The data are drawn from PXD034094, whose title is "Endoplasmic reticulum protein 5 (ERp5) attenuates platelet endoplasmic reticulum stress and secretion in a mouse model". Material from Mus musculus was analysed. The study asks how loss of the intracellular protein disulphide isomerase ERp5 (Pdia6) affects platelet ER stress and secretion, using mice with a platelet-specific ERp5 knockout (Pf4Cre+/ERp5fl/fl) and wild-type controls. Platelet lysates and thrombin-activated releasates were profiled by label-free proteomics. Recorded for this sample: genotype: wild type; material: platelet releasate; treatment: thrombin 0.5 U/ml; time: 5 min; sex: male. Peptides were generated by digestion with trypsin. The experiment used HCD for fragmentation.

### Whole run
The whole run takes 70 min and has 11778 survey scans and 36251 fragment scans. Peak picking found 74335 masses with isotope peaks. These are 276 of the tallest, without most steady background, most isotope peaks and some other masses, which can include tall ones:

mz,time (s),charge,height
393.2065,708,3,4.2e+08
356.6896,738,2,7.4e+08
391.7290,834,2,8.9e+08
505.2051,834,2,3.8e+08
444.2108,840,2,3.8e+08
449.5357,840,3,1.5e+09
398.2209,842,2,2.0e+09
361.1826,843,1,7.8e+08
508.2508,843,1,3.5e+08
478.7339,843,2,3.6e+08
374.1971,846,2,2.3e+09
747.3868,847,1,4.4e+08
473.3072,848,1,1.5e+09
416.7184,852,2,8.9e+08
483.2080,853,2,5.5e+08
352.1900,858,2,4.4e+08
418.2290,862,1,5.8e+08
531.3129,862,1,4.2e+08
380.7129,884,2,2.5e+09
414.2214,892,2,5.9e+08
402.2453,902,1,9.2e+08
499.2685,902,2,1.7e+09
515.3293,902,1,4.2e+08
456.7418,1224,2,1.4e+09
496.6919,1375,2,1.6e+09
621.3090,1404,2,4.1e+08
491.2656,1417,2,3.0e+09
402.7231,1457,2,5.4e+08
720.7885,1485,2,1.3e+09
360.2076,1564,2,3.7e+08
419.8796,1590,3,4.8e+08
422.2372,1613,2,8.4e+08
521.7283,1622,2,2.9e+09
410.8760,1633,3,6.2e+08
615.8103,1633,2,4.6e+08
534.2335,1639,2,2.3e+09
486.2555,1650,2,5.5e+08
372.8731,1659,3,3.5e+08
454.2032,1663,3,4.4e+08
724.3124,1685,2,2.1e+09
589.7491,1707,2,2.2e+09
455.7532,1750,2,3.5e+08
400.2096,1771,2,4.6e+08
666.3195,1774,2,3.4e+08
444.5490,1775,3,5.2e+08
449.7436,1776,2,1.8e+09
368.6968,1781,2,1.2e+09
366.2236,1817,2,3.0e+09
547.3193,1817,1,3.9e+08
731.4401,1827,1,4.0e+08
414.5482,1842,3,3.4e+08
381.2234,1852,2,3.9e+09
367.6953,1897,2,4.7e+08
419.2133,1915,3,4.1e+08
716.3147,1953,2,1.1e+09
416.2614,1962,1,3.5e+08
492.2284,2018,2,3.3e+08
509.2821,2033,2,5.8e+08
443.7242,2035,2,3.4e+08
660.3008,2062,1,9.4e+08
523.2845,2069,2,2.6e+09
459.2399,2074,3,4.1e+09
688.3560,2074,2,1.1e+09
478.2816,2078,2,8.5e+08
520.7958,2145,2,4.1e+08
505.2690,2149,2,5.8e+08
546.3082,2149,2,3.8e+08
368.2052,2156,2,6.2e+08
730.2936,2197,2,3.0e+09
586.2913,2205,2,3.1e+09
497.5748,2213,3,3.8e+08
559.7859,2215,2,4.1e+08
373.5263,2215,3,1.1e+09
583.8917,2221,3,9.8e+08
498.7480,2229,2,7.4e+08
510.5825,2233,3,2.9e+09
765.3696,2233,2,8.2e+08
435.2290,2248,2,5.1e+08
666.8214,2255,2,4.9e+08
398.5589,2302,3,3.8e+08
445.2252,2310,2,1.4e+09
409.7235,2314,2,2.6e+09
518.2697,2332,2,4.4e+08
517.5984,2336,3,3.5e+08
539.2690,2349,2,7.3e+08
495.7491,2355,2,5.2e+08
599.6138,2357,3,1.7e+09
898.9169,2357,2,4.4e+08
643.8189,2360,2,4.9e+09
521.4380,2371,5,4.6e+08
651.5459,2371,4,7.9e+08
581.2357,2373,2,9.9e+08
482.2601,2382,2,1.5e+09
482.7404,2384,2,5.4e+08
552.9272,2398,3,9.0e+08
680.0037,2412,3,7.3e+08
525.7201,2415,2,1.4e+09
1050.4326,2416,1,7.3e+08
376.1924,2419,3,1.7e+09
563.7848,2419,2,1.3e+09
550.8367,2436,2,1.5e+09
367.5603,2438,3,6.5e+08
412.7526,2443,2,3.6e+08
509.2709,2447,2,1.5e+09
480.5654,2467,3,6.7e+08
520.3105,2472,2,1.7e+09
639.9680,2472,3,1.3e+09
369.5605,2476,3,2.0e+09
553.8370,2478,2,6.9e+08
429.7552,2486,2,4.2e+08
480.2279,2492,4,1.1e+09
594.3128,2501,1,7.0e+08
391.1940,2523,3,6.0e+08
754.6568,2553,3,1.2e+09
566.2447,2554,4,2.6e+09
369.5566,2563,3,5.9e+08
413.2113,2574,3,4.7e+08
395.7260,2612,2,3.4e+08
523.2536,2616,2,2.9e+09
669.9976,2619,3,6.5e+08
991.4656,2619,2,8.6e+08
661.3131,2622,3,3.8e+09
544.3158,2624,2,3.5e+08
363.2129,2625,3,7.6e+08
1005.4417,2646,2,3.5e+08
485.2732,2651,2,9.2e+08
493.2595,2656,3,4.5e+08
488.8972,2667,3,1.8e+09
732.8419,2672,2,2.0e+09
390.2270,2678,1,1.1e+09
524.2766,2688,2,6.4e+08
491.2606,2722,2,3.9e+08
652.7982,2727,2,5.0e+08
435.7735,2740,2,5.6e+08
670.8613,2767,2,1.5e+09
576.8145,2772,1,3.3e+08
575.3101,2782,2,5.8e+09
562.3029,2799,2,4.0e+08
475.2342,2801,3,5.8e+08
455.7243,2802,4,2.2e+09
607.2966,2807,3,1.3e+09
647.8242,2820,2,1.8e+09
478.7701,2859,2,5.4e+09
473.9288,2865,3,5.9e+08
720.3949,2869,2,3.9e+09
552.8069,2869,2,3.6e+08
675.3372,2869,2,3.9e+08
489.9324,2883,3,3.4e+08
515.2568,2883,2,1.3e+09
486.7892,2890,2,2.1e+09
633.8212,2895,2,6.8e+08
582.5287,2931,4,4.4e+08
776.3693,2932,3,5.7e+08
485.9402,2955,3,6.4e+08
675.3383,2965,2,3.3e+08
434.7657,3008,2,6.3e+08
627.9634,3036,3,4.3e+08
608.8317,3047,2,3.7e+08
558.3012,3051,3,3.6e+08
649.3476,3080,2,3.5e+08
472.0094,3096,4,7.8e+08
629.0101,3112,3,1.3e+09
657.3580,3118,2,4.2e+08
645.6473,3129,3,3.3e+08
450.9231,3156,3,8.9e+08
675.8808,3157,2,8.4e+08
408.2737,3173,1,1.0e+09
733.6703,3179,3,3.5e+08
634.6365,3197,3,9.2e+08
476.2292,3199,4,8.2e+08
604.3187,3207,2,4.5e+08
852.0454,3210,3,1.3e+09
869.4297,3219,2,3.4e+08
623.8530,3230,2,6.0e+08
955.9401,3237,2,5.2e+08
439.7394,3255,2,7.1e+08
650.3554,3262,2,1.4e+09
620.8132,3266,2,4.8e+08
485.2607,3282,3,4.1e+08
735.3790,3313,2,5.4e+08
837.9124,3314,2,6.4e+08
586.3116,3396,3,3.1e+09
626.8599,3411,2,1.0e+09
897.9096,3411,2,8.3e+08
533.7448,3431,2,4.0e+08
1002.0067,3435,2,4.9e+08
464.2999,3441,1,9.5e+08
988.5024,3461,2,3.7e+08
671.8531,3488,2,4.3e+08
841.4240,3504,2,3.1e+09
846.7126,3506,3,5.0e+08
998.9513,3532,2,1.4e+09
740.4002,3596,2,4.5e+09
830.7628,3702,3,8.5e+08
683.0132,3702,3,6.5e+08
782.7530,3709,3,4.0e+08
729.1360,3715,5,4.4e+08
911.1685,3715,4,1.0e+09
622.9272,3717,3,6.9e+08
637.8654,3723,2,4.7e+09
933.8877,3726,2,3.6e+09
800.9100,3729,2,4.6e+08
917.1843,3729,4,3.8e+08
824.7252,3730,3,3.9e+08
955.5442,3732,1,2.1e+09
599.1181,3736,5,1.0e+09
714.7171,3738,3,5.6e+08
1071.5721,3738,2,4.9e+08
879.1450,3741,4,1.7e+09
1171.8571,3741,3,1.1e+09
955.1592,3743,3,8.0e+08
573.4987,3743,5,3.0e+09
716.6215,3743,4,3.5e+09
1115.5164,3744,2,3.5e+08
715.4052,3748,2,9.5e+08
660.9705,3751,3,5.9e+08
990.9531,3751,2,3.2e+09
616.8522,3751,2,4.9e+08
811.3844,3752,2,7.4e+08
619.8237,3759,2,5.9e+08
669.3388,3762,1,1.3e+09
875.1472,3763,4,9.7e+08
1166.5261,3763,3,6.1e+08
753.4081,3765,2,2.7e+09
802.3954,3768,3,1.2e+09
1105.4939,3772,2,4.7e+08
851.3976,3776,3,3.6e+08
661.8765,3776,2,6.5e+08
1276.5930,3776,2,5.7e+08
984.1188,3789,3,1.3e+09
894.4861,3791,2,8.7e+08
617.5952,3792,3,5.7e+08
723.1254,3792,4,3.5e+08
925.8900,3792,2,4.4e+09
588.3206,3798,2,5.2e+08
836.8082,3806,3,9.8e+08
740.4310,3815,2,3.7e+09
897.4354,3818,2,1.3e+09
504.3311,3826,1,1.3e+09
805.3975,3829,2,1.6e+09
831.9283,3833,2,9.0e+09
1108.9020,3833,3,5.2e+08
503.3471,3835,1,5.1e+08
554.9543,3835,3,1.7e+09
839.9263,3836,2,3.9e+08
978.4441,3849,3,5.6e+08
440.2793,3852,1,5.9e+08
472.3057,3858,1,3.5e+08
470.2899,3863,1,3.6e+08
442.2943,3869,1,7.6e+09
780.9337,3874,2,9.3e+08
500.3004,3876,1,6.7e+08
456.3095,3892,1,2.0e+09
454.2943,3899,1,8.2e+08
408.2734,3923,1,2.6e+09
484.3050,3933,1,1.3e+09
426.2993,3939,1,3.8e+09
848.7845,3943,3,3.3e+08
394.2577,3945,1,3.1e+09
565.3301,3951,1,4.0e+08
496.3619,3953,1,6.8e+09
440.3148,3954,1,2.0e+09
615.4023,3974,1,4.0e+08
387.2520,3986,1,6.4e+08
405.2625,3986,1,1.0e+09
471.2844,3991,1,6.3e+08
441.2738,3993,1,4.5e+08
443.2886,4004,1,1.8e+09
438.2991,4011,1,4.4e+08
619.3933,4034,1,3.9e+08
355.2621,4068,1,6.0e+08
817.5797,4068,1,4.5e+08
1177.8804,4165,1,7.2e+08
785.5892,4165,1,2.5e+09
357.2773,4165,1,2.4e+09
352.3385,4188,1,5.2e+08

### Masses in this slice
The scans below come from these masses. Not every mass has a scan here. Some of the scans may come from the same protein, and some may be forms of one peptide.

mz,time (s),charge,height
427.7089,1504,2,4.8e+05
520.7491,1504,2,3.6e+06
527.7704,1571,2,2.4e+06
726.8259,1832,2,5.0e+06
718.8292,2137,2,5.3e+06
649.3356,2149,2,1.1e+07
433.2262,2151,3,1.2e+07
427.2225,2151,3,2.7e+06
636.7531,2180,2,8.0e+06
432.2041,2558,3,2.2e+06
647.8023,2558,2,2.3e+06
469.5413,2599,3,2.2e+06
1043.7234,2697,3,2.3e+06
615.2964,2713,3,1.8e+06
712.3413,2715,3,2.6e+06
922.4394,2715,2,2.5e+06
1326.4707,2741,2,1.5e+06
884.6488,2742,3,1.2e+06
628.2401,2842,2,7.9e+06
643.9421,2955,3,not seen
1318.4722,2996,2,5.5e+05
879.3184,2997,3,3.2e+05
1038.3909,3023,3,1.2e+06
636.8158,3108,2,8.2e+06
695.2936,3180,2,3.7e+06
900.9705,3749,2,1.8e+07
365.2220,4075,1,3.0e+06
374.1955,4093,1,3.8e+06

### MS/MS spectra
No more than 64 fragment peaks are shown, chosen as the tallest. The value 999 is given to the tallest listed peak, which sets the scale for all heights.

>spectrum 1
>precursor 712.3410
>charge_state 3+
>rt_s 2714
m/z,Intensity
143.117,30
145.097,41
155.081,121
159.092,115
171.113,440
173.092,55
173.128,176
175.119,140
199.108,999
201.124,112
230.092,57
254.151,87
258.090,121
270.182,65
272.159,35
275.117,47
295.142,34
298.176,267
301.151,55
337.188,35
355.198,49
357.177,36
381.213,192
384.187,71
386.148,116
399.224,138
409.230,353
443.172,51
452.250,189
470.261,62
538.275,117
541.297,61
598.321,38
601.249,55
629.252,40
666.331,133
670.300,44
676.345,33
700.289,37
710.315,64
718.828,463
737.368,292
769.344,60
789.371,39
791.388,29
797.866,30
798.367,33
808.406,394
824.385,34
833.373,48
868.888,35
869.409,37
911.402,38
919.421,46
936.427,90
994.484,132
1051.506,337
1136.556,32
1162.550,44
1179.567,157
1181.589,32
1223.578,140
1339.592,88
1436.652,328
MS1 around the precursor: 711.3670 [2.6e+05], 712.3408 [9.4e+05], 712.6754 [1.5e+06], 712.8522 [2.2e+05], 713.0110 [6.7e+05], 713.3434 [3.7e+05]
Suggested sequence: [Delta:H(2)C(2)]-TAVTAAGTPC[Carbamidomethyl]QGWAAQEPHR (0.85); or none of these (0.15)
From: Plasminogen (Plg, P20918)
Peaks accounted for: {"145.097": "internal TA-CO", "155.081": "internal TA-H2O", "159.092": "imm. W", "171.113": "a2", "173.092": "internal TA", "173.128": "internal VT-CO", "175.119": "y1", "199.108": "b2", "201.124": "internal VT", "254.151": "internal AVT-H2O", "258.090": "internal PC[Carbamidomethyl]", "270.182": "a3", "272.159": "internal AVT", "298.176": "b3", "301.151": "internal TAAG", "381.213": "b4-H2O", "386.148": "internal PC[Carbamidomethyl]Q", "399.224": "b4", "409.230": "y3", "443.172": "internal PC[Carbamidomethyl]QG", "452.250": "b5-H2O", "470.261": "b5", "538.275": "y4", "541.297": "b6", "598.321": "b7", "629.252": "internal PC[Carbamidomethyl]QGW", "666.331": "y5", "670.300": "y11^2", "700.289": "internal PC[Carbamidomethyl]QGWA", "710.315": "y12-NH3^2", "718.828": "y12^2", "737.368": "y6", "769.344": "y13^2", "797.866": "y14^2", "798.367": "y14^2 M+1", "808.406": "y7", "833.373": "y15^2", "919.421": "y17^2", "994.484": "y8", "1051.506": "y9", "1179.567": "y10", "1339.592": "y11", "1436.652": "y12"}

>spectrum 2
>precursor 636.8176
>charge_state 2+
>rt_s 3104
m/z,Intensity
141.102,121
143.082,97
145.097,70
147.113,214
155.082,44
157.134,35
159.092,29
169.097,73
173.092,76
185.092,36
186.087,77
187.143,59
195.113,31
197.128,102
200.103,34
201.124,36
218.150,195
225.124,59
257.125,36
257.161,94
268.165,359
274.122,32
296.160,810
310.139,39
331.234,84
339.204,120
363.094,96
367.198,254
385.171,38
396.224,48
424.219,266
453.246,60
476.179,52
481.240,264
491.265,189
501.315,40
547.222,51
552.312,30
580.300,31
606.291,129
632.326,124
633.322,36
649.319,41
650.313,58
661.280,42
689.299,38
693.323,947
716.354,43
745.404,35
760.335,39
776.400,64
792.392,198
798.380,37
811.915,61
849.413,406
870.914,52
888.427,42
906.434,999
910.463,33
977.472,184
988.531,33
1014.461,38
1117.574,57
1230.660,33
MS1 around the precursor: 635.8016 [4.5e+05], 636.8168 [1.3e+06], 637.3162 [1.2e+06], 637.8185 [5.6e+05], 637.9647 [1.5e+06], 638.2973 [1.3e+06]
Suggested sequence: [Gln->pyro-Glu]-QLAAGGVSDC[Carbamidomethyl]LAK (0.99)
From: Plasminogen (Plg, P20918)
Peaks accounted for: {"143.082": "internal AA", "147.113": "y1", "186.087": "internal AGG", "197.128": "a2", "200.103": "internal AAG", "201.124": "y2-NH3", "218.150": "y2", "225.124": "b2", "257.125": "internal AAGG", "268.165": "a3", "274.122": "internal C[Carbamidomethyl]L", "296.160": "b3", "331.234": "y3", "339.204": "a4", "363.094": "internal SDC[Carbamidomethyl]", "367.198": "b4", "396.224": "a5", "424.219": "b5", "453.246": "a6", "476.179": "internal SDC[Carbamidomethyl]L", "481.240": "b6", "491.265": "y4", "606.291": "y5", "650.313": "b8-NH3", "693.323": "y6", "792.392": "y7", "849.413": "y8", "888.427": "y9-H2O", "906.434": "y9", "977.472": "y10"}

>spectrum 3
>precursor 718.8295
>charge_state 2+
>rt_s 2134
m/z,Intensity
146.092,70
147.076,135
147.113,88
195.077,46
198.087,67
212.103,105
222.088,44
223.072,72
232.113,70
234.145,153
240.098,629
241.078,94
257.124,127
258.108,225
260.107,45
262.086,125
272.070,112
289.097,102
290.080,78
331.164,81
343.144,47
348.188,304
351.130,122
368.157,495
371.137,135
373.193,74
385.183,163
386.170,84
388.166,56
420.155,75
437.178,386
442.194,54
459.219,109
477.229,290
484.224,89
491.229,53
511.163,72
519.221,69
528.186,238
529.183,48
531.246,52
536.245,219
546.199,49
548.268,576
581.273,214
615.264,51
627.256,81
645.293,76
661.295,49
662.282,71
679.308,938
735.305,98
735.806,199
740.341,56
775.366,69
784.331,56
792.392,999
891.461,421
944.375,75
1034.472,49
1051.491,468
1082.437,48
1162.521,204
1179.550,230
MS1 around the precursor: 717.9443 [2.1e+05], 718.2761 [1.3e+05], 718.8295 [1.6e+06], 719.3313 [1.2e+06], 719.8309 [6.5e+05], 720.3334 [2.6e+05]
Suggested sequence: EQQC[Carbamidomethyl]VIMAENSK (0.99)
From: Plasminogen (Plg, P20918)
Peaks accounted for: {"147.113": "y1", "232.113": "internal C[Carbamidomethyl]V-CO", "234.145": "y2", "240.098": "b2-H2O", "257.124": "internal QQ", "258.108": "b2", "260.107": "internal C[Carbamidomethyl]V", "289.097": "internal QC[Carbamidomethyl]", "331.164": "y3-NH3", "348.188": "y3", "368.157": "b3-H2O", "373.193": "internal C[Carbamidomethyl]VI", "386.170": "b3", "388.166": "internal QC[Carbamidomethyl]V", "459.219": "y4-H2O", "477.229": "y4", "528.186": "b4-H2O", "531.246": "y5-NH3", "546.199": "b4", "548.268": "y5", "581.273": "y10-H2O^2", "627.256": "b5-H2O", "661.295": "y6-H2O", "662.282": "y6-NH3", "679.308": "y6", "740.341": "b6-H2O", "775.366": "y7-NH3", "792.392": "y7", "891.461": "y8", "1034.472": "y9-NH3", "1051.491": "y9", "1162.521": "y10-NH3", "1179.550": "y10"}

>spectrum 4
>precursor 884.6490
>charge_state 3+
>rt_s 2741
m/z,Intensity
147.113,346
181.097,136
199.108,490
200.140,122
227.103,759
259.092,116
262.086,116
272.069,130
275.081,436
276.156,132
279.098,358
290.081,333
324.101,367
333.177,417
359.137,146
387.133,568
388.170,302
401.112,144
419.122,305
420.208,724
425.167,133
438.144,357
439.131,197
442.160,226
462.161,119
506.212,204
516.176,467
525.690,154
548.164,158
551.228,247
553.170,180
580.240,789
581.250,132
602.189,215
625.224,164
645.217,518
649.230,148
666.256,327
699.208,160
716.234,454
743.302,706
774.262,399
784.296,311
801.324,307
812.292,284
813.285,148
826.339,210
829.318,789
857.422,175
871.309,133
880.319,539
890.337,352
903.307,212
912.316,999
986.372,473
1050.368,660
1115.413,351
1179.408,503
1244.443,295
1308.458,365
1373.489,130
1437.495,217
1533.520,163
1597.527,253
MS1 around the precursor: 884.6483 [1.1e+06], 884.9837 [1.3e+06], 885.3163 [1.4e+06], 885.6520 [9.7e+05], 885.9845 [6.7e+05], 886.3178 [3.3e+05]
Suggested sequence: YDYC[Carbamidomethyl]NIPEC[Carbamidomethyl]EEEC[Carbamidomethyl]M[Oxidation]YC[Carbamidomethyl]SGEK (0.99)
From: Plasminogen (Plg, P20918)
Peaks accounted for: {"147.113": "y1", "199.108": "internal PE-CO", "227.103": "internal PE", "259.092": "internal EE", "262.086": "internal EC[Carbamidomethyl]-CO", "272.069": "internal EC[Carbamidomethyl]-H2O", "275.081": "internal C[Carbamidomethyl]N", "276.156": "y2", "279.098": "b2", "290.081": "internal EC[Carbamidomethyl]", "324.101": "internal YC[Carbamidomethyl]", "333.177": "y3", "387.133": "internal PEC[Carbamidomethyl]", "401.112": "internal EC[Carbamidomethyl]E-H2O", "419.122": "internal EC[Carbamidomethyl]E", "420.208": "y4", "438.144": "internal YC[Carbamidomethyl]N", "439.131": "internal DYC[Carbamidomethyl]", "442.160": "b3", "516.176": "internal PEC[Carbamidomethyl]E", "525.690": "y8^2", "548.164": "internal EC[Carbamidomethyl]EE", "551.228": "internal YC[Carbamidomethyl]NI", "553.170": "internal DYC[Carbamidomethyl]N", "580.240": "y5", "602.189": "b4", "645.217": "internal PEC[Carbamidomethyl]EE", "699.208": "b5-NH3", "716.234": "b5", "743.302": "y6", "774.262": "internal PEC[Carbamidomethyl]EEE", "801.324": "a6", "812.292": "b6-NH3", "826.339": "y7-CH4SO", "829.318": "b6", "880.319": "y14-CH4SO^2", "890.337": "y7", "903.307": "y14-H2O^2", "912.316": "y14^2", "986.372": "y8-CH4SO", "1050.368": "y8", "1115.413": "y9-CH4SO", "1179.408": "y9", "1308.458": "y10", "1373.489": "y11-CH4SO", "1437.495": "y11", "1533.520": "y12-CH4SO", "1597.527": "y12"}

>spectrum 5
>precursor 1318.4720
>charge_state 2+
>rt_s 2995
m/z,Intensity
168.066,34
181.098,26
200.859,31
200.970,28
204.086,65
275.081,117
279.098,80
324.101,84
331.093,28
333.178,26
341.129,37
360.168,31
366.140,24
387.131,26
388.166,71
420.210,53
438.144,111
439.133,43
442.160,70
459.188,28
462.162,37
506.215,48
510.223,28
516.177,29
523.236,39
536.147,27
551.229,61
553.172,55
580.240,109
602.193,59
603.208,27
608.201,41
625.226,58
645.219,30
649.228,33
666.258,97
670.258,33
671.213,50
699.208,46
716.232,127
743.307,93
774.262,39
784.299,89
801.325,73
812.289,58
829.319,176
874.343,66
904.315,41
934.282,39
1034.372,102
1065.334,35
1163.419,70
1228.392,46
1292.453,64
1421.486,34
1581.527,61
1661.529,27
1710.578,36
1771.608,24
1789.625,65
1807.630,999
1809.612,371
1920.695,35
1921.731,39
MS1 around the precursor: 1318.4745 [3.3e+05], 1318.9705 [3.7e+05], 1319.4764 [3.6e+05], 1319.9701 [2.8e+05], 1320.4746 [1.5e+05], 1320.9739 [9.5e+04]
Against scan 4, this peptide measures about 16.00 Da lighter. Shared peaks include scan 4's b3, b4, b5, b6, y3, y4, y5 and y6. Shifted by that mass: scan 4's y7 to 874.343, y8 to 1034.372, y9 to 1163.419, y10 to 1292.453, y11 to 1421.486.
Suggested sequence: YDYC[Carbamidomethyl]NIPEC[Carbamidomethyl]EEEC[Carbamidomethyl]MYC[Carbamidomethyl]SGEK (0.99)
From: Plasminogen (Plg, P20918)
Peaks accounted for: {"275.081": "internal C[Carbamidomethyl]N", "279.098": "b2", "324.101": "internal YC[Carbamidomethyl]", "333.178": "y3", "387.131": "internal PEC[Carbamidomethyl]", "388.166": "internal C[Carbamidomethyl]NI", "420.210": "y4", "438.144": "internal YC[Carbamidomethyl]N", "442.160": "b3", "516.177": "internal PEC[Carbamidomethyl]E", "551.229": "internal YC[Carbamidomethyl]NI", "553.172": "internal DYC[Carbamidomethyl]N", "580.240": "y5", "602.193": "b4", "645.219": "internal PEC[Carbamidomethyl]EE", "699.208": "b5-NH3", "716.232": "b5", "743.307": "y6", "774.262": "internal PEC[Carbamidomethyl]EEE", "801.325": "a6", "812.289": "b6-NH3", "829.319": "b6", "874.343": "y7", "904.315": "y14^2", "1034.372": "y8", "1163.419": "y9", "1292.453": "y10", "1421.486": "y11", "1581.527": "y12", "1710.578": "y13", "1789.625": "y14-H2O", "1807.630": "y14", "1920.695": "y15"}

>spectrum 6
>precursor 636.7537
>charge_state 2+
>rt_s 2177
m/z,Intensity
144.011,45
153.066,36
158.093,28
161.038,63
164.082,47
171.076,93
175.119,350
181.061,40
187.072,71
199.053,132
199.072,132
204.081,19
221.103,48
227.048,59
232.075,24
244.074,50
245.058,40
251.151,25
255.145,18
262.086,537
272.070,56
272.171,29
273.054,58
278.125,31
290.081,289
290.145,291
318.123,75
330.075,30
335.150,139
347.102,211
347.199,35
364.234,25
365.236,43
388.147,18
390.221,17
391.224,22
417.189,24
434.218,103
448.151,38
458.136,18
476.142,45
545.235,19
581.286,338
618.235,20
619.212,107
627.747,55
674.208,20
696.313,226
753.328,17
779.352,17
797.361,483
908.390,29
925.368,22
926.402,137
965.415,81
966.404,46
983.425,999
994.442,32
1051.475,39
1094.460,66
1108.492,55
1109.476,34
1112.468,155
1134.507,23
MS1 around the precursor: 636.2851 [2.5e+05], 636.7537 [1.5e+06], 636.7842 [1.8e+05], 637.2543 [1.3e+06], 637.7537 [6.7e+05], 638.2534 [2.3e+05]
Suggested sequence: C[Carbamidomethyl]EGETDFVC[Carbamidomethyl]R (0.99)
From: Plasminogen (Plg, P20918)
Peaks accounted for: {"158.093": "y1-NH3", "175.119": "y1", "187.072": "internal EG", "262.086": "a2", "272.070": "b2-H2O", "290.081": "b2", "318.123": "y2-NH3", "335.150": "y2", "347.102": "b3", "417.189": "y3-NH3", "434.218": "y3", "448.151": "a4", "458.136": "b4-H2O", "476.142": "b4", "581.286": "y4", "627.747": "prec-H2O^2", "674.208": "b6-H2O", "696.313": "y5", "779.352": "y6-H2O", "797.361": "y6", "908.390": "y7-H2O", "926.402": "y7", "965.415": "y8-H2O", "966.404": "y8-NH3", "983.425": "y8", "1094.460": "y9-H2O", "1112.468": "y9"}

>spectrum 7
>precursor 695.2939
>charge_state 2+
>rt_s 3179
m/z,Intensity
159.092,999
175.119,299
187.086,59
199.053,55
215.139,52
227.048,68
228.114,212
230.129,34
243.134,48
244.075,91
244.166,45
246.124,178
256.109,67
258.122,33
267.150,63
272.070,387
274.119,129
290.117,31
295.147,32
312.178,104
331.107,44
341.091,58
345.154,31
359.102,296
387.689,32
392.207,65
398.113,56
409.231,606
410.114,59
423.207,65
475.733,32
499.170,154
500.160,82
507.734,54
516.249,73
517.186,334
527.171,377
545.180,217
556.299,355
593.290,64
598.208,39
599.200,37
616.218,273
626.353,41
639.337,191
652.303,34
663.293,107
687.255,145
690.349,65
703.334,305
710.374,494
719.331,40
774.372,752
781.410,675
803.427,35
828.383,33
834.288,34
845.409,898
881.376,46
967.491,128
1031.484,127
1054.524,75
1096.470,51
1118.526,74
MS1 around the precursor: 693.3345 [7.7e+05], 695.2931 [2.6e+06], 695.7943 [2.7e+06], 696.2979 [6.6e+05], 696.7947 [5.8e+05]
Suggested sequence: C[Carbamidomethyl]Q[Ammonia-loss]SWAAM[Oxidation]FPHR (0.90)
From: Plasminogen (Plg, P20918)
Peaks accounted for: {"159.092": "imm. W", "175.119": "y1", "230.129": "internal WA-CO", "244.075": "a2", "246.124": "internal SW-CO", "256.109": "internal SW-H2O", "258.122": "internal WA", "272.070": "b2", "274.119": "internal SW", "290.117": "internal AAM[Oxidation]", "312.178": "y2", "331.107": "a3", "341.091": "b3-H2O", "345.154": "internal SWA", "359.102": "b3", "387.689": "y6^2", "392.207": "y3-NH3", "409.231": "y3", "423.207": "y7^2", "507.734": "y8-NH3^2", "516.249": "y8^2", "517.186": "a4", "527.171": "b4-H2O", "545.180": "b4", "556.299": "y4", "598.208": "b5-H2O", "616.218": "b5", "639.337": "y5-CH4SO", "663.293": "prec-CH4SO^2", "687.255": "b6", "703.334": "y5", "710.374": "y6-CH4SO", "774.372": "y6", "781.410": "y7-CH4SO", "828.383": "y7-NH3", "834.288": "b7", "845.409": "y7", "967.491": "y8-CH4SO", "1031.484": "y8", "1054.524": "y9-CH4SO", "1118.526": "y9"}

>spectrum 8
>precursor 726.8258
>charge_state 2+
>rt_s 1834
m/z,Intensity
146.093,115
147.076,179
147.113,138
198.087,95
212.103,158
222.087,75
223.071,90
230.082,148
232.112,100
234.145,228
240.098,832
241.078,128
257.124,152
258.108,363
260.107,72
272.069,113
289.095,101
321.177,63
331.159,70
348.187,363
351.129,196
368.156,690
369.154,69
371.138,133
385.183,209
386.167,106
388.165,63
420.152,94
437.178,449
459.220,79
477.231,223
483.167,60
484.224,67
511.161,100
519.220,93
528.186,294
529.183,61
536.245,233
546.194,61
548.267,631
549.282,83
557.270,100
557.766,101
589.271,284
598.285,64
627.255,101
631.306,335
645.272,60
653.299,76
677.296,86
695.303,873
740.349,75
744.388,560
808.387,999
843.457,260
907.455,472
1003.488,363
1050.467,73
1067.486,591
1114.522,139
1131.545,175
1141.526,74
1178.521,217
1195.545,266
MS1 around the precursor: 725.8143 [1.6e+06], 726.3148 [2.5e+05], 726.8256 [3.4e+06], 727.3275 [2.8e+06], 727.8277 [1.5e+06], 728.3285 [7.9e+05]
Against scan 3, this peptide measures about 15.99 Da heavier. Shared peaks include scan 3's b2, b3, b4, y1, y2, y3, y4 and y5. Moved by the same mass: scan 3's y6 to 695.303, y7 to 808.387, y8 to 907.455, y9 to 1067.486, y10 to 1195.545.
Suggested sequence: EQQC[Carbamidomethyl]VIM[Oxidation]AENSK (0.99)
From: Plasminogen (Plg, P20918)
Peaks accounted for: {"147.113": "y1", "232.112": "internal C[Carbamidomethyl]V-CO", "234.145": "y2", "240.098": "b2-H2O", "257.124": "internal QQ", "258.108": "b2", "260.107": "internal C[Carbamidomethyl]V", "289.095": "internal QC[Carbamidomethyl]", "331.159": "y3-NH3", "348.187": "y3", "368.156": "b3-H2O", "386.167": "b3", "388.165": "internal QC[Carbamidomethyl]V", "459.220": "y4-H2O", "477.231": "y4", "528.186": "b4-H2O", "546.194": "b4", "548.267": "y5", "589.271": "y10-H2O^2", "627.255": "b5-H2O", "631.306": "y6-CH4SO", "645.272": "b5", "653.299": "y11-H2O^2", "677.296": "y6-H2O", "695.303": "y6", "744.388": "y7-CH4SO", "808.387": "y7", "843.457": "y8-CH4SO", "907.455": "y8", "1003.488": "y9-CH4SO", "1050.467": "y9-NH3", "1067.486": "y9", "1131.545": "y10-CH4SO", "1178.521": "y10-NH3", "1195.545": "y10"}

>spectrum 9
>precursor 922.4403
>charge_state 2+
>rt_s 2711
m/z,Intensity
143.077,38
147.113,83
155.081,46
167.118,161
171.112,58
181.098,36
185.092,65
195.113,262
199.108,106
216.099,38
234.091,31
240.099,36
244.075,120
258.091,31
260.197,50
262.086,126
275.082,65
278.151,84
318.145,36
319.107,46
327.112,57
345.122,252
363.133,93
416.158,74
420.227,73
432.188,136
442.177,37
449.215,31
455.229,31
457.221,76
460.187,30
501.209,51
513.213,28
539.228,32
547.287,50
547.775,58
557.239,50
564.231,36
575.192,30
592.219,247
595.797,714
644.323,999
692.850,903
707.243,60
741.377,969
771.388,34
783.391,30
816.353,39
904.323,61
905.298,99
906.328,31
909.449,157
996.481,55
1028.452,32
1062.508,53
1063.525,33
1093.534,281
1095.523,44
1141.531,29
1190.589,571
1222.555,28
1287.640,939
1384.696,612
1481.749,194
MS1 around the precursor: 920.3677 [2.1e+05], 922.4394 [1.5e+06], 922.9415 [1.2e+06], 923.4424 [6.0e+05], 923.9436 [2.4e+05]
Suggested sequence: C[Carbamidomethyl]TTPPPPPSPTYQC[Carbamidomethyl]LK (0.99)
From: Plasminogen (Plg, P20918)
Peaks accounted for: {"147.113": "y1", "167.118": "internal PP-CO", "171.112": "internal TP-CO", "181.098": "internal TP-H2O", "185.092": "internal PS", "195.113": "internal PP", "199.108": "internal TP", "234.091": "a2", "244.075": "b2-H2O", "260.197": "y2", "262.086": "b2", "345.122": "b3-H2O", "363.133": "b3", "420.227": "y3", "432.188": "a4", "442.177": "b4-H2O", "460.187": "b4", "539.228": "b5-H2O", "557.239": "b5", "595.797": "y10^2", "644.323": "y11^2", "692.850": "y12^2", "741.377": "y13^2", "783.391": "y14-NH3^2", "909.449": "y7", "996.481": "y8", "1093.534": "y9", "1190.589": "y10", "1287.640": "y11", "1384.696": "y12", "1481.749": "y13"}

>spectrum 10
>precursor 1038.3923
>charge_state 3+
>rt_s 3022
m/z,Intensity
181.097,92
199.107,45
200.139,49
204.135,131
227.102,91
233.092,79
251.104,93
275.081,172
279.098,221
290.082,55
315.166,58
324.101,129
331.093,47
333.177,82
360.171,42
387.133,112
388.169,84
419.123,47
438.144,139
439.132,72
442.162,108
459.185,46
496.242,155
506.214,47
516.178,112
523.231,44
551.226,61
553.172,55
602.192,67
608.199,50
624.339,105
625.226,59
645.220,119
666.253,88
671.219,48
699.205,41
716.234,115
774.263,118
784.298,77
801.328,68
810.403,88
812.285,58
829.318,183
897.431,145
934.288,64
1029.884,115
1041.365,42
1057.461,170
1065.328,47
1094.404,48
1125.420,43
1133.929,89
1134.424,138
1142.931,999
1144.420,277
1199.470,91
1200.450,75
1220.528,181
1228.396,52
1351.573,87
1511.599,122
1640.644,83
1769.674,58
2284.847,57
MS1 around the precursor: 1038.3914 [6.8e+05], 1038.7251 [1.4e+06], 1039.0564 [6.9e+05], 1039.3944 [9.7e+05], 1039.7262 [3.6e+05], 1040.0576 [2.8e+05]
Relative to scan 5, the neutral mass is about 477.23 Da heavier. The peaks in common include that scan's b2, b3, b4, b5 and b6. Shifted by that mass: scan 5's y3 to 810.403 (y7 here), y4 to 897.431 (y8 here), y5 to 1057.461 (y9 here), y6 to 1220.528 (y10 here), y7 to 1351.573 (y11 here).
Suggested sequence: YDYC[Carbamidomethyl]NIPEC[Carbamidomethyl]EEEC[Carbamidomethyl]MYC[Carbamidomethyl]SGEKYEGK (0.99)
From: Plasminogen (Plg, P20918)
Peaks accounted for: {"199.107": "internal PE-CO", "204.135": "y2", "227.102": "internal PE", "251.104": "a2", "275.081": "internal C[Carbamidomethyl]N", "279.098": "b2", "290.082": "internal EC[Carbamidomethyl]", "315.166": "y3-H2O", "324.101": "internal YC[Carbamidomethyl]", "333.177": "y3", "387.133": "internal PEC[Carbamidomethyl]", "419.123": "internal EC[Carbamidomethyl]E", "438.144": "internal YC[Carbamidomethyl]N", "439.132": "internal DYC[Carbamidomethyl]", "442.162": "b3", "496.242": "y4", "516.178": "internal PEC[Carbamidomethyl]E", "551.226": "internal YC[Carbamidomethyl]NI", "553.172": "internal DYC[Carbamidomethyl]N", "602.192": "b4", "624.339": "y5", "645.220": "internal PEC[Carbamidomethyl]EE", "699.205": "b5-NH3", "716.234": "b5", "774.263": "internal PEC[Carbamidomethyl]EEE", "801.328": "a6", "810.403": "y7", "812.285": "b6-NH3", "829.318": "b6", "897.431": "y8", "1029.884": "y16^2", "1057.461": "y9", "1094.404": "y17^2", "1133.929": "y18-H2O^2", "1134.424": "y18-NH3^2", "1142.931": "y18^2", "1199.470": "y19^2", "1220.528": "y10", "1351.573": "y11", "1511.599": "y12", "1640.644": "y13", "1769.674": "y14", "2284.847": "y18"}

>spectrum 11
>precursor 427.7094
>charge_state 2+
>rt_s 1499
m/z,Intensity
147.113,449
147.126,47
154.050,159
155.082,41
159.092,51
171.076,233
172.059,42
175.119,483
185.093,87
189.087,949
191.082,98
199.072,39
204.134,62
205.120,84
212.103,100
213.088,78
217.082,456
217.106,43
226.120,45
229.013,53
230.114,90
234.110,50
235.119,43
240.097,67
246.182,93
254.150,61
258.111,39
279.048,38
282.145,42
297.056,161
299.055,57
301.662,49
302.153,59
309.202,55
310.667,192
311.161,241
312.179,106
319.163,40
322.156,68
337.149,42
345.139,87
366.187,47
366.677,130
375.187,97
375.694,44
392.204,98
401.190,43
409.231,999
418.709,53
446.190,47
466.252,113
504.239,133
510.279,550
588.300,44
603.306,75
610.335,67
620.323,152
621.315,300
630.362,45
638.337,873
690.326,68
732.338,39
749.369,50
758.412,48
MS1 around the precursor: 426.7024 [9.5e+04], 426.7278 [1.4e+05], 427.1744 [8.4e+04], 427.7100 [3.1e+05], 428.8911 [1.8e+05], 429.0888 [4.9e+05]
Suggested sequence: SEQTPHR (0.98)
From: Plasminogen (Plg, P20918)
Peaks accounted for: {"175.119": "y1", "189.087": "a2", "199.072": "b2-H2O", "212.103": "internal QT-H2O", "217.082": "b2", "230.114": "internal QT", "235.119": "internal PH", "240.097": "internal EQ-H2O", "258.111": "internal EQ", "310.667": "y5-H2O^2", "311.161": "y5-NH3^2", "312.179": "y2", "345.139": "b3", "375.187": "y6-H2O^2", "392.204": "y3-NH3", "409.231": "y3", "446.190": "b4", "510.279": "y4", "620.323": "y5-H2O", "621.315": "y5-NH3", "638.337": "y5", "749.369": "y6-H2O"}

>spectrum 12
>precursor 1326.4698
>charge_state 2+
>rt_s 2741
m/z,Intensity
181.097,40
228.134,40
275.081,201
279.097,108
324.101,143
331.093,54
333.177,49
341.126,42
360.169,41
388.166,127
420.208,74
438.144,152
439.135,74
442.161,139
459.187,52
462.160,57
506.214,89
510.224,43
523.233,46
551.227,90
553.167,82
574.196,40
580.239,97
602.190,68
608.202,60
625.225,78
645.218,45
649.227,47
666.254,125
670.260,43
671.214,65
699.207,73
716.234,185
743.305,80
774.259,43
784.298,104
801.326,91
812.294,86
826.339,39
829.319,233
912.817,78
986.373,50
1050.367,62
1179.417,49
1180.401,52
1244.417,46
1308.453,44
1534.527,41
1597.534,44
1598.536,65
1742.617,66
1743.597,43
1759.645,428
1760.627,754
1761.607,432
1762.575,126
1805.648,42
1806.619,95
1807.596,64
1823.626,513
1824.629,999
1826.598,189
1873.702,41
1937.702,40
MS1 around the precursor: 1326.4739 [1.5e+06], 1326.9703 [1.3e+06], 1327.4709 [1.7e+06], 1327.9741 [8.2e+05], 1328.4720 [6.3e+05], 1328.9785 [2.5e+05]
Same neutral mass as scan 4, at another charge and at about the same time. The peaks in common include that scan's y3, y4, y5, y6, y8, y9, y10 and y12.
Suggested sequence: YDYC[Carbamidomethyl]NIPEC[Carbamidomethyl]EEEC[Carbamidomethyl]M[Oxidation]YC[Carbamidomethyl]SGEK (0.99)
From: Plasminogen (Plg, P20918)
Peaks accounted for: {"279.097": "b2", "333.177": "y3", "388.166": "internal C[Carbamidomethyl]NI", "420.208": "y4", "438.144": "internal YC[Carbamidomethyl]N", "442.161": "b3", "551.227": "internal YC[Carbamidomethyl]NI", "553.167": "internal DYC[Carbamidomethyl]N", "574.196": "a4", "580.239": "y5", "602.190": "b4", "645.218": "internal PEC[Carbamidomethyl]EE", "699.207": "b5-NH3", "716.234": "b5", "743.305": "y6", "774.259": "internal PEC[Carbamidomethyl]EEE", "801.326": "a6", "812.294": "b6-NH3", "826.339": "y7-CH4SO", "829.319": "b6", "986.373": "y8-CH4SO", "1050.367": "y8", "1179.417": "y9", "1308.453": "y10", "1597.534": "y12", "1598.536": "y12 M+1", "1823.626": "y14", "1824.629": "y14 M+1"}

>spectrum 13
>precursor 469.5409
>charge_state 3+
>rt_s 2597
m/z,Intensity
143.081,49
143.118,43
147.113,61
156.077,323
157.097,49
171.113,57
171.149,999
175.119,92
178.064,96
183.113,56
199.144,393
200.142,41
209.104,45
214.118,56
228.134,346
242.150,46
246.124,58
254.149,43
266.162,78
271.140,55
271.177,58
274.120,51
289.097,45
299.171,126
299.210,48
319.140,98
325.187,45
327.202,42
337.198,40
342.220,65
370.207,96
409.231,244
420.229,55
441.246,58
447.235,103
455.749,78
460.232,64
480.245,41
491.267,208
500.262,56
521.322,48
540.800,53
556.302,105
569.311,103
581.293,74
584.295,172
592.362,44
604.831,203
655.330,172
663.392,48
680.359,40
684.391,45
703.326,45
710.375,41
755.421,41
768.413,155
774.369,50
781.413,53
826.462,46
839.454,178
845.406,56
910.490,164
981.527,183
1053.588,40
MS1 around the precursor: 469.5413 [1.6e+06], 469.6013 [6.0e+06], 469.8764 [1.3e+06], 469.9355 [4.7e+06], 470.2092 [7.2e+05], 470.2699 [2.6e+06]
Against scan 7, this peptide measures about 17.03 Da heavier. The peaks in common include that scan's y1, y3, y4, y5, y6 and y7. Shifted by that mass: scan 7's b2 to 289.097.
Suggested sequence: C[Carbamidomethyl]QSWAAM[Oxidation]FPHR (0.90)
From: Plasminogen (Plg, P20918)
Peaks accounted for: {"175.119": "y1", "289.097": "b2", "409.231": "y3", "556.302": "y4", "703.326": "y5", "710.375": "y6-CH4SO", "774.369": "y6", "781.413": "y7-CH4SO", "845.406": "y7"}
Further peaks fit a co-eluting peptide: VVAGVAAALAHKYH/3 at m/z 469.60, with y1 156.077, b2 199.144, y2 319.140, b4 327.202, y3 447.235, y4 584.295, y5 655.330, y6 768.413, y7 839.454, y8 910.490, y9 981.527

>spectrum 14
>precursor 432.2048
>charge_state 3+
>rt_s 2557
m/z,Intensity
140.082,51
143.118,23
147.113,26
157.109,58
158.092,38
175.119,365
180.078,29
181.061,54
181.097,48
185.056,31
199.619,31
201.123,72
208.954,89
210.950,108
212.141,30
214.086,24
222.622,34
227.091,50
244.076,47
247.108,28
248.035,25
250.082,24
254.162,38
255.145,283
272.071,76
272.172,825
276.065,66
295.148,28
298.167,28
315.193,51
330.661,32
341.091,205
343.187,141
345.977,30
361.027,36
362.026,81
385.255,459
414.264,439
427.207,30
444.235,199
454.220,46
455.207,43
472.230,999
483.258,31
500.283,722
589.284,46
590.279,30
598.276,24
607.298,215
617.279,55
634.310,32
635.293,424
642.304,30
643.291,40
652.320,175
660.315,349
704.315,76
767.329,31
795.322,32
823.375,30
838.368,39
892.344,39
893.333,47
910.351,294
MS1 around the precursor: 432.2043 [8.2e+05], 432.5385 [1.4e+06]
Suggested sequence: RWEYC[Carbamidomethyl]DIPR (0.99)
From: Plasminogen (Plg, P20918)
Peaks accounted for: {"157.109": "y1-H2O", "158.092": "y1-NH3", "175.119": "y1", "254.162": "y2-H2O", "255.145": "y2-NH3", "272.172": "y2", "276.065": "internal C[Carbamidomethyl]D", "315.193": "a2", "330.661": "y5^2", "343.187": "b2", "385.255": "y3", "444.235": "a3", "454.220": "b3-H2O", "455.207": "b3-NH3", "472.230": "b3", "483.258": "y4-NH3", "500.283": "y4", "607.298": "a4", "617.279": "b4-H2O", "635.293": "b4", "642.304": "y5-H2O", "643.291": "y5-NH3", "660.315": "y5", "767.329": "a5", "795.322": "b5", "823.375": "y6", "892.344": "b6-H2O", "893.333": "b6-NH3", "910.351": "b6"}

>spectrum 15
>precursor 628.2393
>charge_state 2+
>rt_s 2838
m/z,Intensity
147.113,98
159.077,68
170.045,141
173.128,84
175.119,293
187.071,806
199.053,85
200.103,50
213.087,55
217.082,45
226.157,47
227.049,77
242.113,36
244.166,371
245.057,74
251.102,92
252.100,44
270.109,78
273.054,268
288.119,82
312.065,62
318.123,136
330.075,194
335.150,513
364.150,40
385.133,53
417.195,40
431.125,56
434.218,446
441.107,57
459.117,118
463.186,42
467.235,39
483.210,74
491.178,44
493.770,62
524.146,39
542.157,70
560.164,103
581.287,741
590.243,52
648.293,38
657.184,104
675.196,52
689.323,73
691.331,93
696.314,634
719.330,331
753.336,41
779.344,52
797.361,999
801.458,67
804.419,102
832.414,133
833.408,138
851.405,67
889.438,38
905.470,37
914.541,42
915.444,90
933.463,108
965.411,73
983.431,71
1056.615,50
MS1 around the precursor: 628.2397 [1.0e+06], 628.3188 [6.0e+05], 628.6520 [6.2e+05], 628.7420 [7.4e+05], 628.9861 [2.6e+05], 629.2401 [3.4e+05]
Against scan 6, this peptide measures about 17.03 Da lighter. Shared peaks include that scan's y1, y2, y3, y4, y5, y6 and y8. Shifted by that mass: that scan's b2 to 273.054, b3 to 330.075, b4 to 459.117.
Suggested sequence: C[Pyro-carbamidomethyl]EGETDFVC[Carbamidomethyl]R (0.75); or none of these (0.25)
From: Plasminogen (Plg, P20918), if the peptide is right
Peaks accounted for: {"159.077": "internal EG-CO", "175.119": "y1", "187.071": "internal EG", "217.082": "internal TD", "245.057": "a2", "270.109": "internal GET-H2O", "273.054": "b2", "288.119": "internal GET", "312.065": "b3-H2O", "318.123": "y2-NH3", "330.075": "b3", "335.150": "y2", "364.150": "internal TDF", "417.195": "y3-NH3", "431.125": "a4", "434.218": "y3", "441.107": "b4-H2O", "459.117": "b4", "483.210": "y8-H2O^2", "542.157": "b5-H2O", "560.164": "b5", "581.287": "y4", "657.184": "b6-H2O", "675.196": "b6", "696.314": "y5", "779.344": "y6-H2O", "797.361": "y6", "965.411": "y8-H2O", "983.431": "y8"}

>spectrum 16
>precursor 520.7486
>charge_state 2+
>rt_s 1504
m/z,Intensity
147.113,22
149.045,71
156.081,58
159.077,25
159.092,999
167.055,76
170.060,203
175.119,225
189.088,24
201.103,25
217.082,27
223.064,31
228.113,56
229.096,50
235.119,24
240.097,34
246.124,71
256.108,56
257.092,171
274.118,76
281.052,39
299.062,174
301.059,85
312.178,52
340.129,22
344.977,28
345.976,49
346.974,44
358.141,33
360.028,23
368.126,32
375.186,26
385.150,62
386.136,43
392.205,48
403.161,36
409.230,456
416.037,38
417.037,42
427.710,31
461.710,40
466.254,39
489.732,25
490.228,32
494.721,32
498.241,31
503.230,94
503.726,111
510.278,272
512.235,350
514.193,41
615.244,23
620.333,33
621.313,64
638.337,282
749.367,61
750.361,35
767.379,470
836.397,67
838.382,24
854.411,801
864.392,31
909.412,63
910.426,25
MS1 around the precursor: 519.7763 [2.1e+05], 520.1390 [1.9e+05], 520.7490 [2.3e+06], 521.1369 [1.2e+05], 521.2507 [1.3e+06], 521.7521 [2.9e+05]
Against scan 11, the neutral mass is about 186.08 Da heavier. The two peak together, so the shorter may have broken off the longer in the ion source. Shared peaks include scan 11's y1, y2, y3, y4 and y5. Moved by the same mass: that scan's b2 to 403.161 (b3 here).
Suggested sequence: WSEQTPHR (0.99)
From: Plasminogen (Plg, P20918)
Peaks accounted for: {"159.092": "imm. W", "175.119": "y1", "189.088": "internal SE-CO", "217.082": "internal SE", "235.119": "internal PH", "246.124": "a2", "256.108": "b2-H2O", "274.118": "b2", "312.178": "y2", "375.186": "y6-H2O^2", "385.150": "b3-H2O", "392.205": "y3-NH3", "403.161": "b3", "409.230": "y3", "427.710": "y7^2", "510.278": "y4", "512.235": "prec-NH3^2", "514.193": "b4-NH3", "615.244": "b5-NH3", "621.313": "y5-NH3", "638.337": "y5", "749.367": "y6-H2O", "767.379": "y6", "836.397": "y7-H2O", "854.411": "y7"}

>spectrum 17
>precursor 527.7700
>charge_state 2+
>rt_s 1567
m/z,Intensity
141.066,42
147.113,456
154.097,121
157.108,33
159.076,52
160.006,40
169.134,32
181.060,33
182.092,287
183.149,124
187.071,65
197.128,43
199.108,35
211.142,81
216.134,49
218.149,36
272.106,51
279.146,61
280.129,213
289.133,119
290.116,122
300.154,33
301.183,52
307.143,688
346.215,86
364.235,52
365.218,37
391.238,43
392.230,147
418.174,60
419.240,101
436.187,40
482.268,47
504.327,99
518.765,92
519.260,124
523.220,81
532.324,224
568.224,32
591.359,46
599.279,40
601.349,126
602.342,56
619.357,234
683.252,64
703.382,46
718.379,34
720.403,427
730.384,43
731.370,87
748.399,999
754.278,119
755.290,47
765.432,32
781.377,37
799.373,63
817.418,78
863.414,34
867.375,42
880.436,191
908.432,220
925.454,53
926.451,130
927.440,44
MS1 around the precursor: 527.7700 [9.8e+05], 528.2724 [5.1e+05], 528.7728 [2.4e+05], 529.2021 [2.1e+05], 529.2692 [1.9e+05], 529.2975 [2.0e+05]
Suggested sequence: RVYLSEC[Carbamidomethyl]K (0.99)
From: Plasminogen (Plg, P20918)
Peaks accounted for: {"147.113": "y1", "289.133": "y2-H2O", "290.116": "y2-NH3", "307.143": "y2", "418.174": "y3-H2O", "419.240": "b3", "436.187": "y3", "504.327": "a4", "518.765": "prec-H2O^2", "519.260": "prec-NH3^2", "523.220": "y4", "532.324": "b4", "591.359": "a5", "601.349": "b5-H2O", "619.357": "b5", "720.403": "a6", "730.384": "b6-H2O", "731.370": "b6-NH3", "748.399": "b6", "799.373": "y6", "880.436": "a7", "908.432": "b7"}

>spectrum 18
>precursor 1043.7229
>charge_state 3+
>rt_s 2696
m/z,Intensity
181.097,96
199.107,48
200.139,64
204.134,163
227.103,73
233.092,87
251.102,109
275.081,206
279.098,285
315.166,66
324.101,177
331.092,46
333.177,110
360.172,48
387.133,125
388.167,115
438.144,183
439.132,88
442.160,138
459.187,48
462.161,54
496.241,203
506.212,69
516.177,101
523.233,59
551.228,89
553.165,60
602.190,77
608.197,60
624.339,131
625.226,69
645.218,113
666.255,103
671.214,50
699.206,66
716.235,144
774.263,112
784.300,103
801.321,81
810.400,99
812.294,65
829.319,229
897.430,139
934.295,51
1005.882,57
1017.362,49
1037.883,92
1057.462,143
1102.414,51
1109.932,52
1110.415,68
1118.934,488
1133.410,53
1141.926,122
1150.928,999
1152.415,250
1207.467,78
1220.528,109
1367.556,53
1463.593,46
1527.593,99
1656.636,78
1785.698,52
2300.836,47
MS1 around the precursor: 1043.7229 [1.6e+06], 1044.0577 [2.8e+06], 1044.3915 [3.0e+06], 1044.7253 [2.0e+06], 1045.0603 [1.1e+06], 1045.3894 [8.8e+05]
Relative to scan 10, the neutral mass is about 15.99 Da heavier. Recurring here: scan 10's y2, y3, y4, y5, y7, y8, y9 and y10. Shifted by that mass, divided by the ion's charge: scan 10's y11 to 1367.556, y12 to 1527.593, y13 to 1656.636, y16^2 to 1037.883, y18 to 2300.836.
Suggested sequence: YDYC[Carbamidomethyl]NIPEC[Carbamidomethyl]EEEC[Carbamidomethyl]M[Oxidation]YC[Carbamidomethyl]SGEKYEGK (0.99)
From: Plasminogen (Plg, P20918)
Peaks accounted for: {"199.107": "internal PE-CO", "204.134": "y2", "227.103": "internal PE", "251.102": "a2", "275.081": "internal C[Carbamidomethyl]N", "279.098": "b2", "315.166": "y3-H2O", "324.101": "internal YC[Carbamidomethyl]", "333.177": "y3", "387.133": "internal PEC[Carbamidomethyl]", "388.167": "internal C[Carbamidomethyl]NI", "438.144": "internal YC[Carbamidomethyl]N", "439.132": "internal DYC[Carbamidomethyl]", "442.160": "b3", "496.241": "y4", "516.177": "internal PEC[Carbamidomethyl]E", "551.228": "internal YC[Carbamidomethyl]NI", "602.190": "b4", "624.339": "y5", "645.218": "internal PEC[Carbamidomethyl]EE", "699.206": "b5-NH3", "716.235": "b5", "774.263": "internal PEC[Carbamidomethyl]EEE", "801.321": "a6", "810.400": "y7", "812.294": "b6-NH3", "829.319": "b6", "897.430": "y8", "1005.882": "y16-CH4SO^2", "1037.883": "y16^2", "1057.462": "y9", "1118.934": "y18-CH4SO^2", "1141.926": "y18-H2O^2", "1150.928": "y18^2", "1207.467": "y19^2", "1220.528": "y10", "1367.556": "y11", "1463.593": "y12-CH4SO", "1527.593": "y12", "1656.636": "y13", "2300.836": "y18"}

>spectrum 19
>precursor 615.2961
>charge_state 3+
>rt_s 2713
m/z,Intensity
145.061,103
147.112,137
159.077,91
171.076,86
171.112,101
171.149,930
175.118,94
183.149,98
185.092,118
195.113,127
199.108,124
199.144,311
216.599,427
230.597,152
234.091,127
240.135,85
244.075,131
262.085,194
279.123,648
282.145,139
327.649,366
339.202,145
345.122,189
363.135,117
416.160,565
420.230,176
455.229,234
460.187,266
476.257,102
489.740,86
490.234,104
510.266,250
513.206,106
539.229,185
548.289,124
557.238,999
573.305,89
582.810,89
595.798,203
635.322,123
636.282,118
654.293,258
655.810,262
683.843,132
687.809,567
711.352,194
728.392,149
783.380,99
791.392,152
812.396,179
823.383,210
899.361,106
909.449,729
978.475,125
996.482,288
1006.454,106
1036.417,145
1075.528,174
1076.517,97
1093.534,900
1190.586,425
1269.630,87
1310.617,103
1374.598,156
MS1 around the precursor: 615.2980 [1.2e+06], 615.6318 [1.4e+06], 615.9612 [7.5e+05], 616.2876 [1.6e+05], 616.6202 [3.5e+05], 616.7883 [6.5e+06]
Same neutral mass as scan 9, at another charge and at about the same time. Shared peaks include scan 9's b5, y1, y3, y7, y8, y9, y10 and y10^2.
Suggested sequence: C[Carbamidomethyl]TTPPPPPSPTYQC[Carbamidomethyl]LK (0.99)
From: Plasminogen (Plg, P20918)
Peaks accounted for: {"147.112": "y1", "171.112": "internal TP-CO", "185.092": "internal PS", "195.113": "internal PP", "199.108": "internal TP", "234.091": "a2", "244.075": "b2-H2O", "262.085": "b2", "282.145": "internal PPS", "345.122": "b3-H2O", "363.135": "b3", "420.230": "y3", "455.229": "y7^2", "460.187": "b4", "489.740": "y8-H2O^2", "490.234": "y8-NH3^2", "539.229": "b5-H2O", "548.289": "y4", "557.238": "b5", "573.305": "internal PPPPPS", "595.798": "y10^2", "635.322": "y11-H2O^2", "636.282": "b6-H2O", "654.293": "b6", "683.843": "y12-H2O^2", "711.352": "y5", "783.380": "y14-NH3^2", "812.396": "y6", "909.449": "y7", "978.475": "y8-H2O", "996.482": "y8", "1075.528": "y9-H2O", "1076.517": "y9-NH3", "1093.534": "y9", "1190.586": "y10", "1269.630": "y11-H2O"}

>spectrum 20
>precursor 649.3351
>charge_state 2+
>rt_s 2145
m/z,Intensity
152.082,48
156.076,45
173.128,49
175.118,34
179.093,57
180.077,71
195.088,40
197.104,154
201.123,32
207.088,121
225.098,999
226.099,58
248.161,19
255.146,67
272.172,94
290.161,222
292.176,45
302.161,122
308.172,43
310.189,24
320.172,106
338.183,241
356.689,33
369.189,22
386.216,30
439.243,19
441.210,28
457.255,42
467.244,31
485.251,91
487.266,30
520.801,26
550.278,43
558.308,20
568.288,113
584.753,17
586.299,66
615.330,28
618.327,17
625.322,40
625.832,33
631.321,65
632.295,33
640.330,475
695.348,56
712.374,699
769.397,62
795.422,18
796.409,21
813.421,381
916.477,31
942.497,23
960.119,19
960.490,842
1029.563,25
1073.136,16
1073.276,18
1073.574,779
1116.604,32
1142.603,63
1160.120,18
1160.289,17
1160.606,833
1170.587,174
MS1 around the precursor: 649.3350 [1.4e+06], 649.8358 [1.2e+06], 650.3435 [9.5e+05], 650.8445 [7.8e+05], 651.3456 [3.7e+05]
Suggested sequence: HSIFTPQTNPR (0.99)
From: Plasminogen (Plg, P20918)
Peaks accounted for: {"173.128": "internal SI-CO", "175.118": "y1", "197.104": "a2", "201.123": "internal SI", "207.088": "b2-H2O", "225.098": "b2", "255.146": "y2-NH3", "272.172": "y2", "310.189": "a3", "320.172": "b3-H2O", "338.183": "b3", "356.689": "y6^2", "369.189": "y3-NH3", "386.216": "y3", "441.210": "internal PQTN", "457.255": "a4", "467.244": "b4-H2O", "485.251": "b4", "487.266": "y4", "568.288": "b5-H2O", "586.299": "b5", "640.330": "prec-H2O^2", "695.348": "y6-NH3", "712.374": "y6", "813.421": "y7", "960.490": "y8", "1073.574": "y9", "1142.603": "y10-H2O", "1160.606": "y10"}

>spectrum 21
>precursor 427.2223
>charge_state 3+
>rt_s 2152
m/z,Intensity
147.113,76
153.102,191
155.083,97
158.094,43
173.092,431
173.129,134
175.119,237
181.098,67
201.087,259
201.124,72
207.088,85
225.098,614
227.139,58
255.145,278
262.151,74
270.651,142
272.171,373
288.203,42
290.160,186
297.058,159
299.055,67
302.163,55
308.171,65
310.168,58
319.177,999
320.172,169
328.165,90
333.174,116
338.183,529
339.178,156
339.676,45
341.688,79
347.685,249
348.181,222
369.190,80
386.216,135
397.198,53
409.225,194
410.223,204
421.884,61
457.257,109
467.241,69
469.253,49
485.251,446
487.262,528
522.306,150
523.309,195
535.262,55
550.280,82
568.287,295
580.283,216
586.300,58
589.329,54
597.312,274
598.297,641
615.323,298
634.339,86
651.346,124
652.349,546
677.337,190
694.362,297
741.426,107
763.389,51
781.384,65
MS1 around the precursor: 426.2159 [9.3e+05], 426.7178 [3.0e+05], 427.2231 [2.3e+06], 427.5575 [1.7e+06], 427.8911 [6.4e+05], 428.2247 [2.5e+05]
Suggested sequence: no peptide assigned

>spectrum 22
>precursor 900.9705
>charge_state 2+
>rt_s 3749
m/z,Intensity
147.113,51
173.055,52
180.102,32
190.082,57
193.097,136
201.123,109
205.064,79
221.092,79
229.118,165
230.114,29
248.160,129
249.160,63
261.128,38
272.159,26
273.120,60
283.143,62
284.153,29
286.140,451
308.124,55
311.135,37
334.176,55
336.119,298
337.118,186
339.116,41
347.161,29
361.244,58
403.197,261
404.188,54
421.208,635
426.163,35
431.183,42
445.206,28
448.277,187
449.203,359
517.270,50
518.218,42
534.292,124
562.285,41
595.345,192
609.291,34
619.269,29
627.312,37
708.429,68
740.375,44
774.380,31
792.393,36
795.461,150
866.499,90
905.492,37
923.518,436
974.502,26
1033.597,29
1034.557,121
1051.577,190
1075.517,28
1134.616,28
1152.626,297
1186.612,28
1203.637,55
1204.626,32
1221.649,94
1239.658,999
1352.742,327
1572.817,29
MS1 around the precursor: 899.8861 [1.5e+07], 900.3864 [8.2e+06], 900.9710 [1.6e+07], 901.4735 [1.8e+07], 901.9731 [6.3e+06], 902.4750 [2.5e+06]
Suggested sequence: LDGYISTQGASLFSLTK (0.99)
From: Plasminogen (Plg, P20918)
Peaks accounted for: {"147.113": "y1", "173.055": "internal DG", "193.097": "internal GY-CO", "201.123": "a2", "221.092": "internal GY", "229.118": "b2", "230.114": "internal TQ", "248.160": "y2", "272.159": "internal ASL", "286.140": "b3", "334.176": "internal GYI", "336.119": "internal DGY", "361.244": "y3", "421.208": "a4", "448.277": "y4", "449.203": "b4", "534.292": "a5", "562.285": "b5", "595.345": "y5", "708.429": "y6", "795.461": "y7", "866.499": "y8", "923.518": "y9", "1034.557": "y10-NH3", "1051.577": "y10", "1134.616": "y11-H2O", "1152.626": "y11", "1221.649": "y12-H2O", "1239.658": "y12", "1352.742": "y13", "1572.817": "y15"}

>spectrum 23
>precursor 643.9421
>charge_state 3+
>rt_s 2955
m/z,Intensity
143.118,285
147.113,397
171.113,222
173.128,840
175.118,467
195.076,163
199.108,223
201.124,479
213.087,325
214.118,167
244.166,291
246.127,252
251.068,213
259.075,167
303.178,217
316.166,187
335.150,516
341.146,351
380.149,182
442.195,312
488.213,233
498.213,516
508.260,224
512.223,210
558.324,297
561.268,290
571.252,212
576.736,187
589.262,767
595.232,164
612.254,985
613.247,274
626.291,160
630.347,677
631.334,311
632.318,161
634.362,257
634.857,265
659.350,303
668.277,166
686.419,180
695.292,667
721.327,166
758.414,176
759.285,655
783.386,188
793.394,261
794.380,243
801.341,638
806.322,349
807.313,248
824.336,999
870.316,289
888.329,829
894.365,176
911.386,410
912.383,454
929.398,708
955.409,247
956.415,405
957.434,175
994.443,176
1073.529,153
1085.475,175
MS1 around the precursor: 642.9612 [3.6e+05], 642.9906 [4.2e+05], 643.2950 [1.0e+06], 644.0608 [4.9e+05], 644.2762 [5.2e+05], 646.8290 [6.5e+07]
Suggested sequence: TPENFPDAGLEM[Oxidation]NYC[Carbamidomethyl]R (0.99)
From: Plasminogen (Plg, P20918)
Peaks accounted for: {"171.113": "a2", "175.118": "y1", "199.108": "b2", "335.150": "y2", "341.146": "internal PEN", "380.149": "y5^2", "442.195": "b4", "488.213": "internal PENF", "498.213": "y3", "561.268": "a5", "571.252": "b5-H2O", "589.262": "b5", "595.232": "y4-NH3", "612.254": "y4", "695.292": "y5-CH4SO", "759.285": "y5", "801.341": "b7", "824.336": "y6-CH4SO", "870.316": "y6-H2O", "888.329": "y6", "911.386": "b9-H2O", "912.383": "b9-NH3", "929.398": "b9", "994.443": "y8-CH4SO"}

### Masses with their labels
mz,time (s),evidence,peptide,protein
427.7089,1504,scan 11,SEQTPHR,Plg
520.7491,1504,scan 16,WSEQTPHR,Plg
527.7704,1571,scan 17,RVYLSEC[Carbamidomethyl]K,Plg
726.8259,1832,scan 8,EQQC[Carbamidomethyl]VIM[Oxidation]AENSK,Plg
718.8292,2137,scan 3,EQQC[Carbamidomethyl]VIMAENSK,Plg
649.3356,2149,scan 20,HSIFTPQTNPR,Plg
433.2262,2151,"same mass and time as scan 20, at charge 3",HSIFTPQTNPR,Plg
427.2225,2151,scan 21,not assigned,-
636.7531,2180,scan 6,C[Carbamidomethyl]EGETDFVC[Carbamidomethyl]R,Plg
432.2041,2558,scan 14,RWEYC[Carbamidomethyl]DIPR,Plg
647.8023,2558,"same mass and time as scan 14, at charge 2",RWEYC[Carbamidomethyl]DIPR,Plg
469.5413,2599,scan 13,C[Carbamidomethyl]QSWAAM[Oxidation]FPHR,Plg
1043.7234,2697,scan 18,YDYC[Carbamidomethyl]NIPEC[Carbamidomethyl]EEEC[Carbamidomethyl]M[Oxidation]YC[Carbamidomethyl]SGEKYEGK,Plg
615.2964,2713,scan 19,C[Carbamidomethyl]TTPPPPPSPTYQC[Carbamidomethyl]LK,Plg
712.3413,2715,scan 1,[Delta:H(2)C(2)]-TAVTAAGTPC[Carbamidomethyl]QGWAAQEPHR,Plg
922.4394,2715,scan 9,C[Carbamidomethyl]TTPPPPPSPTYQC[Carbamidomethyl]LK,Plg
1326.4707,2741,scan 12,YDYC[Carbamidomethyl]NIPEC[Carbamidomethyl]EEEC[Carbamidomethyl]M[Oxidation]YC[Carbamidomethyl]SGEK,Plg
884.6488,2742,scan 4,YDYC[Carbamidomethyl]NIPEC[Carbamidomethyl]EEEC[Carbamidomethyl]M[Oxidation]YC[Carbamidomethyl]SGEK,Plg
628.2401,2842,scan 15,C[Pyro-carbamidomethyl]EGETDFVC[Carbamidomethyl]R (uncertain),"Plg, if the peptide is right"
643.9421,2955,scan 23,TPENFPDAGLEM[Oxidation]NYC[Carbamidomethyl]R,Plg
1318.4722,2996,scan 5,YDYC[Carbamidomethyl]NIPEC[Carbamidomethyl]EEEC[Carbamidomethyl]MYC[Carbamidomethyl]SGEK,Plg
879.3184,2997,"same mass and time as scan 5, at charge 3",YDYC[Carbamidomethyl]NIPEC[Carbamidomethyl]EEEC[Carbamidomethyl]MYC[Carbamidomethyl]SGEK,Plg
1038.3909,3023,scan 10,YDYC[Carbamidomethyl]NIPEC[Carbamidomethyl]EEEC[Carbamidomethyl]MYC[Carbamidomethyl]SGEKYEGK,Plg
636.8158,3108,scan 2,[Gln->pyro-Glu]-QLAAGGVSDC[Carbamidomethyl]LAK,Plg
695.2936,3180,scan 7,C[Carbamidomethyl]Q[Ammonia-loss]SWAAM[Oxidation]FPHR,Plg
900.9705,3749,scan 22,LDGYISTQGASLFSLTK,Plg
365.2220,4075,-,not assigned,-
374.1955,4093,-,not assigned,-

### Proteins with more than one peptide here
- Scans 1, 2, 3, 4, 5, 6, 7, 8, 9, 10, 11, 12, 13, 14, 16, 17, 18, 19, 20, 22 and 23: 15 peptides of Plasminogen (Plg, P20918). These scans cover residues 22-38, 40-62, 70-81, 97-104, 173-196, 253-277, 299-306, 398-408, 412-427 and 493-523 of its 812 residues. Scan 15 may belong here too.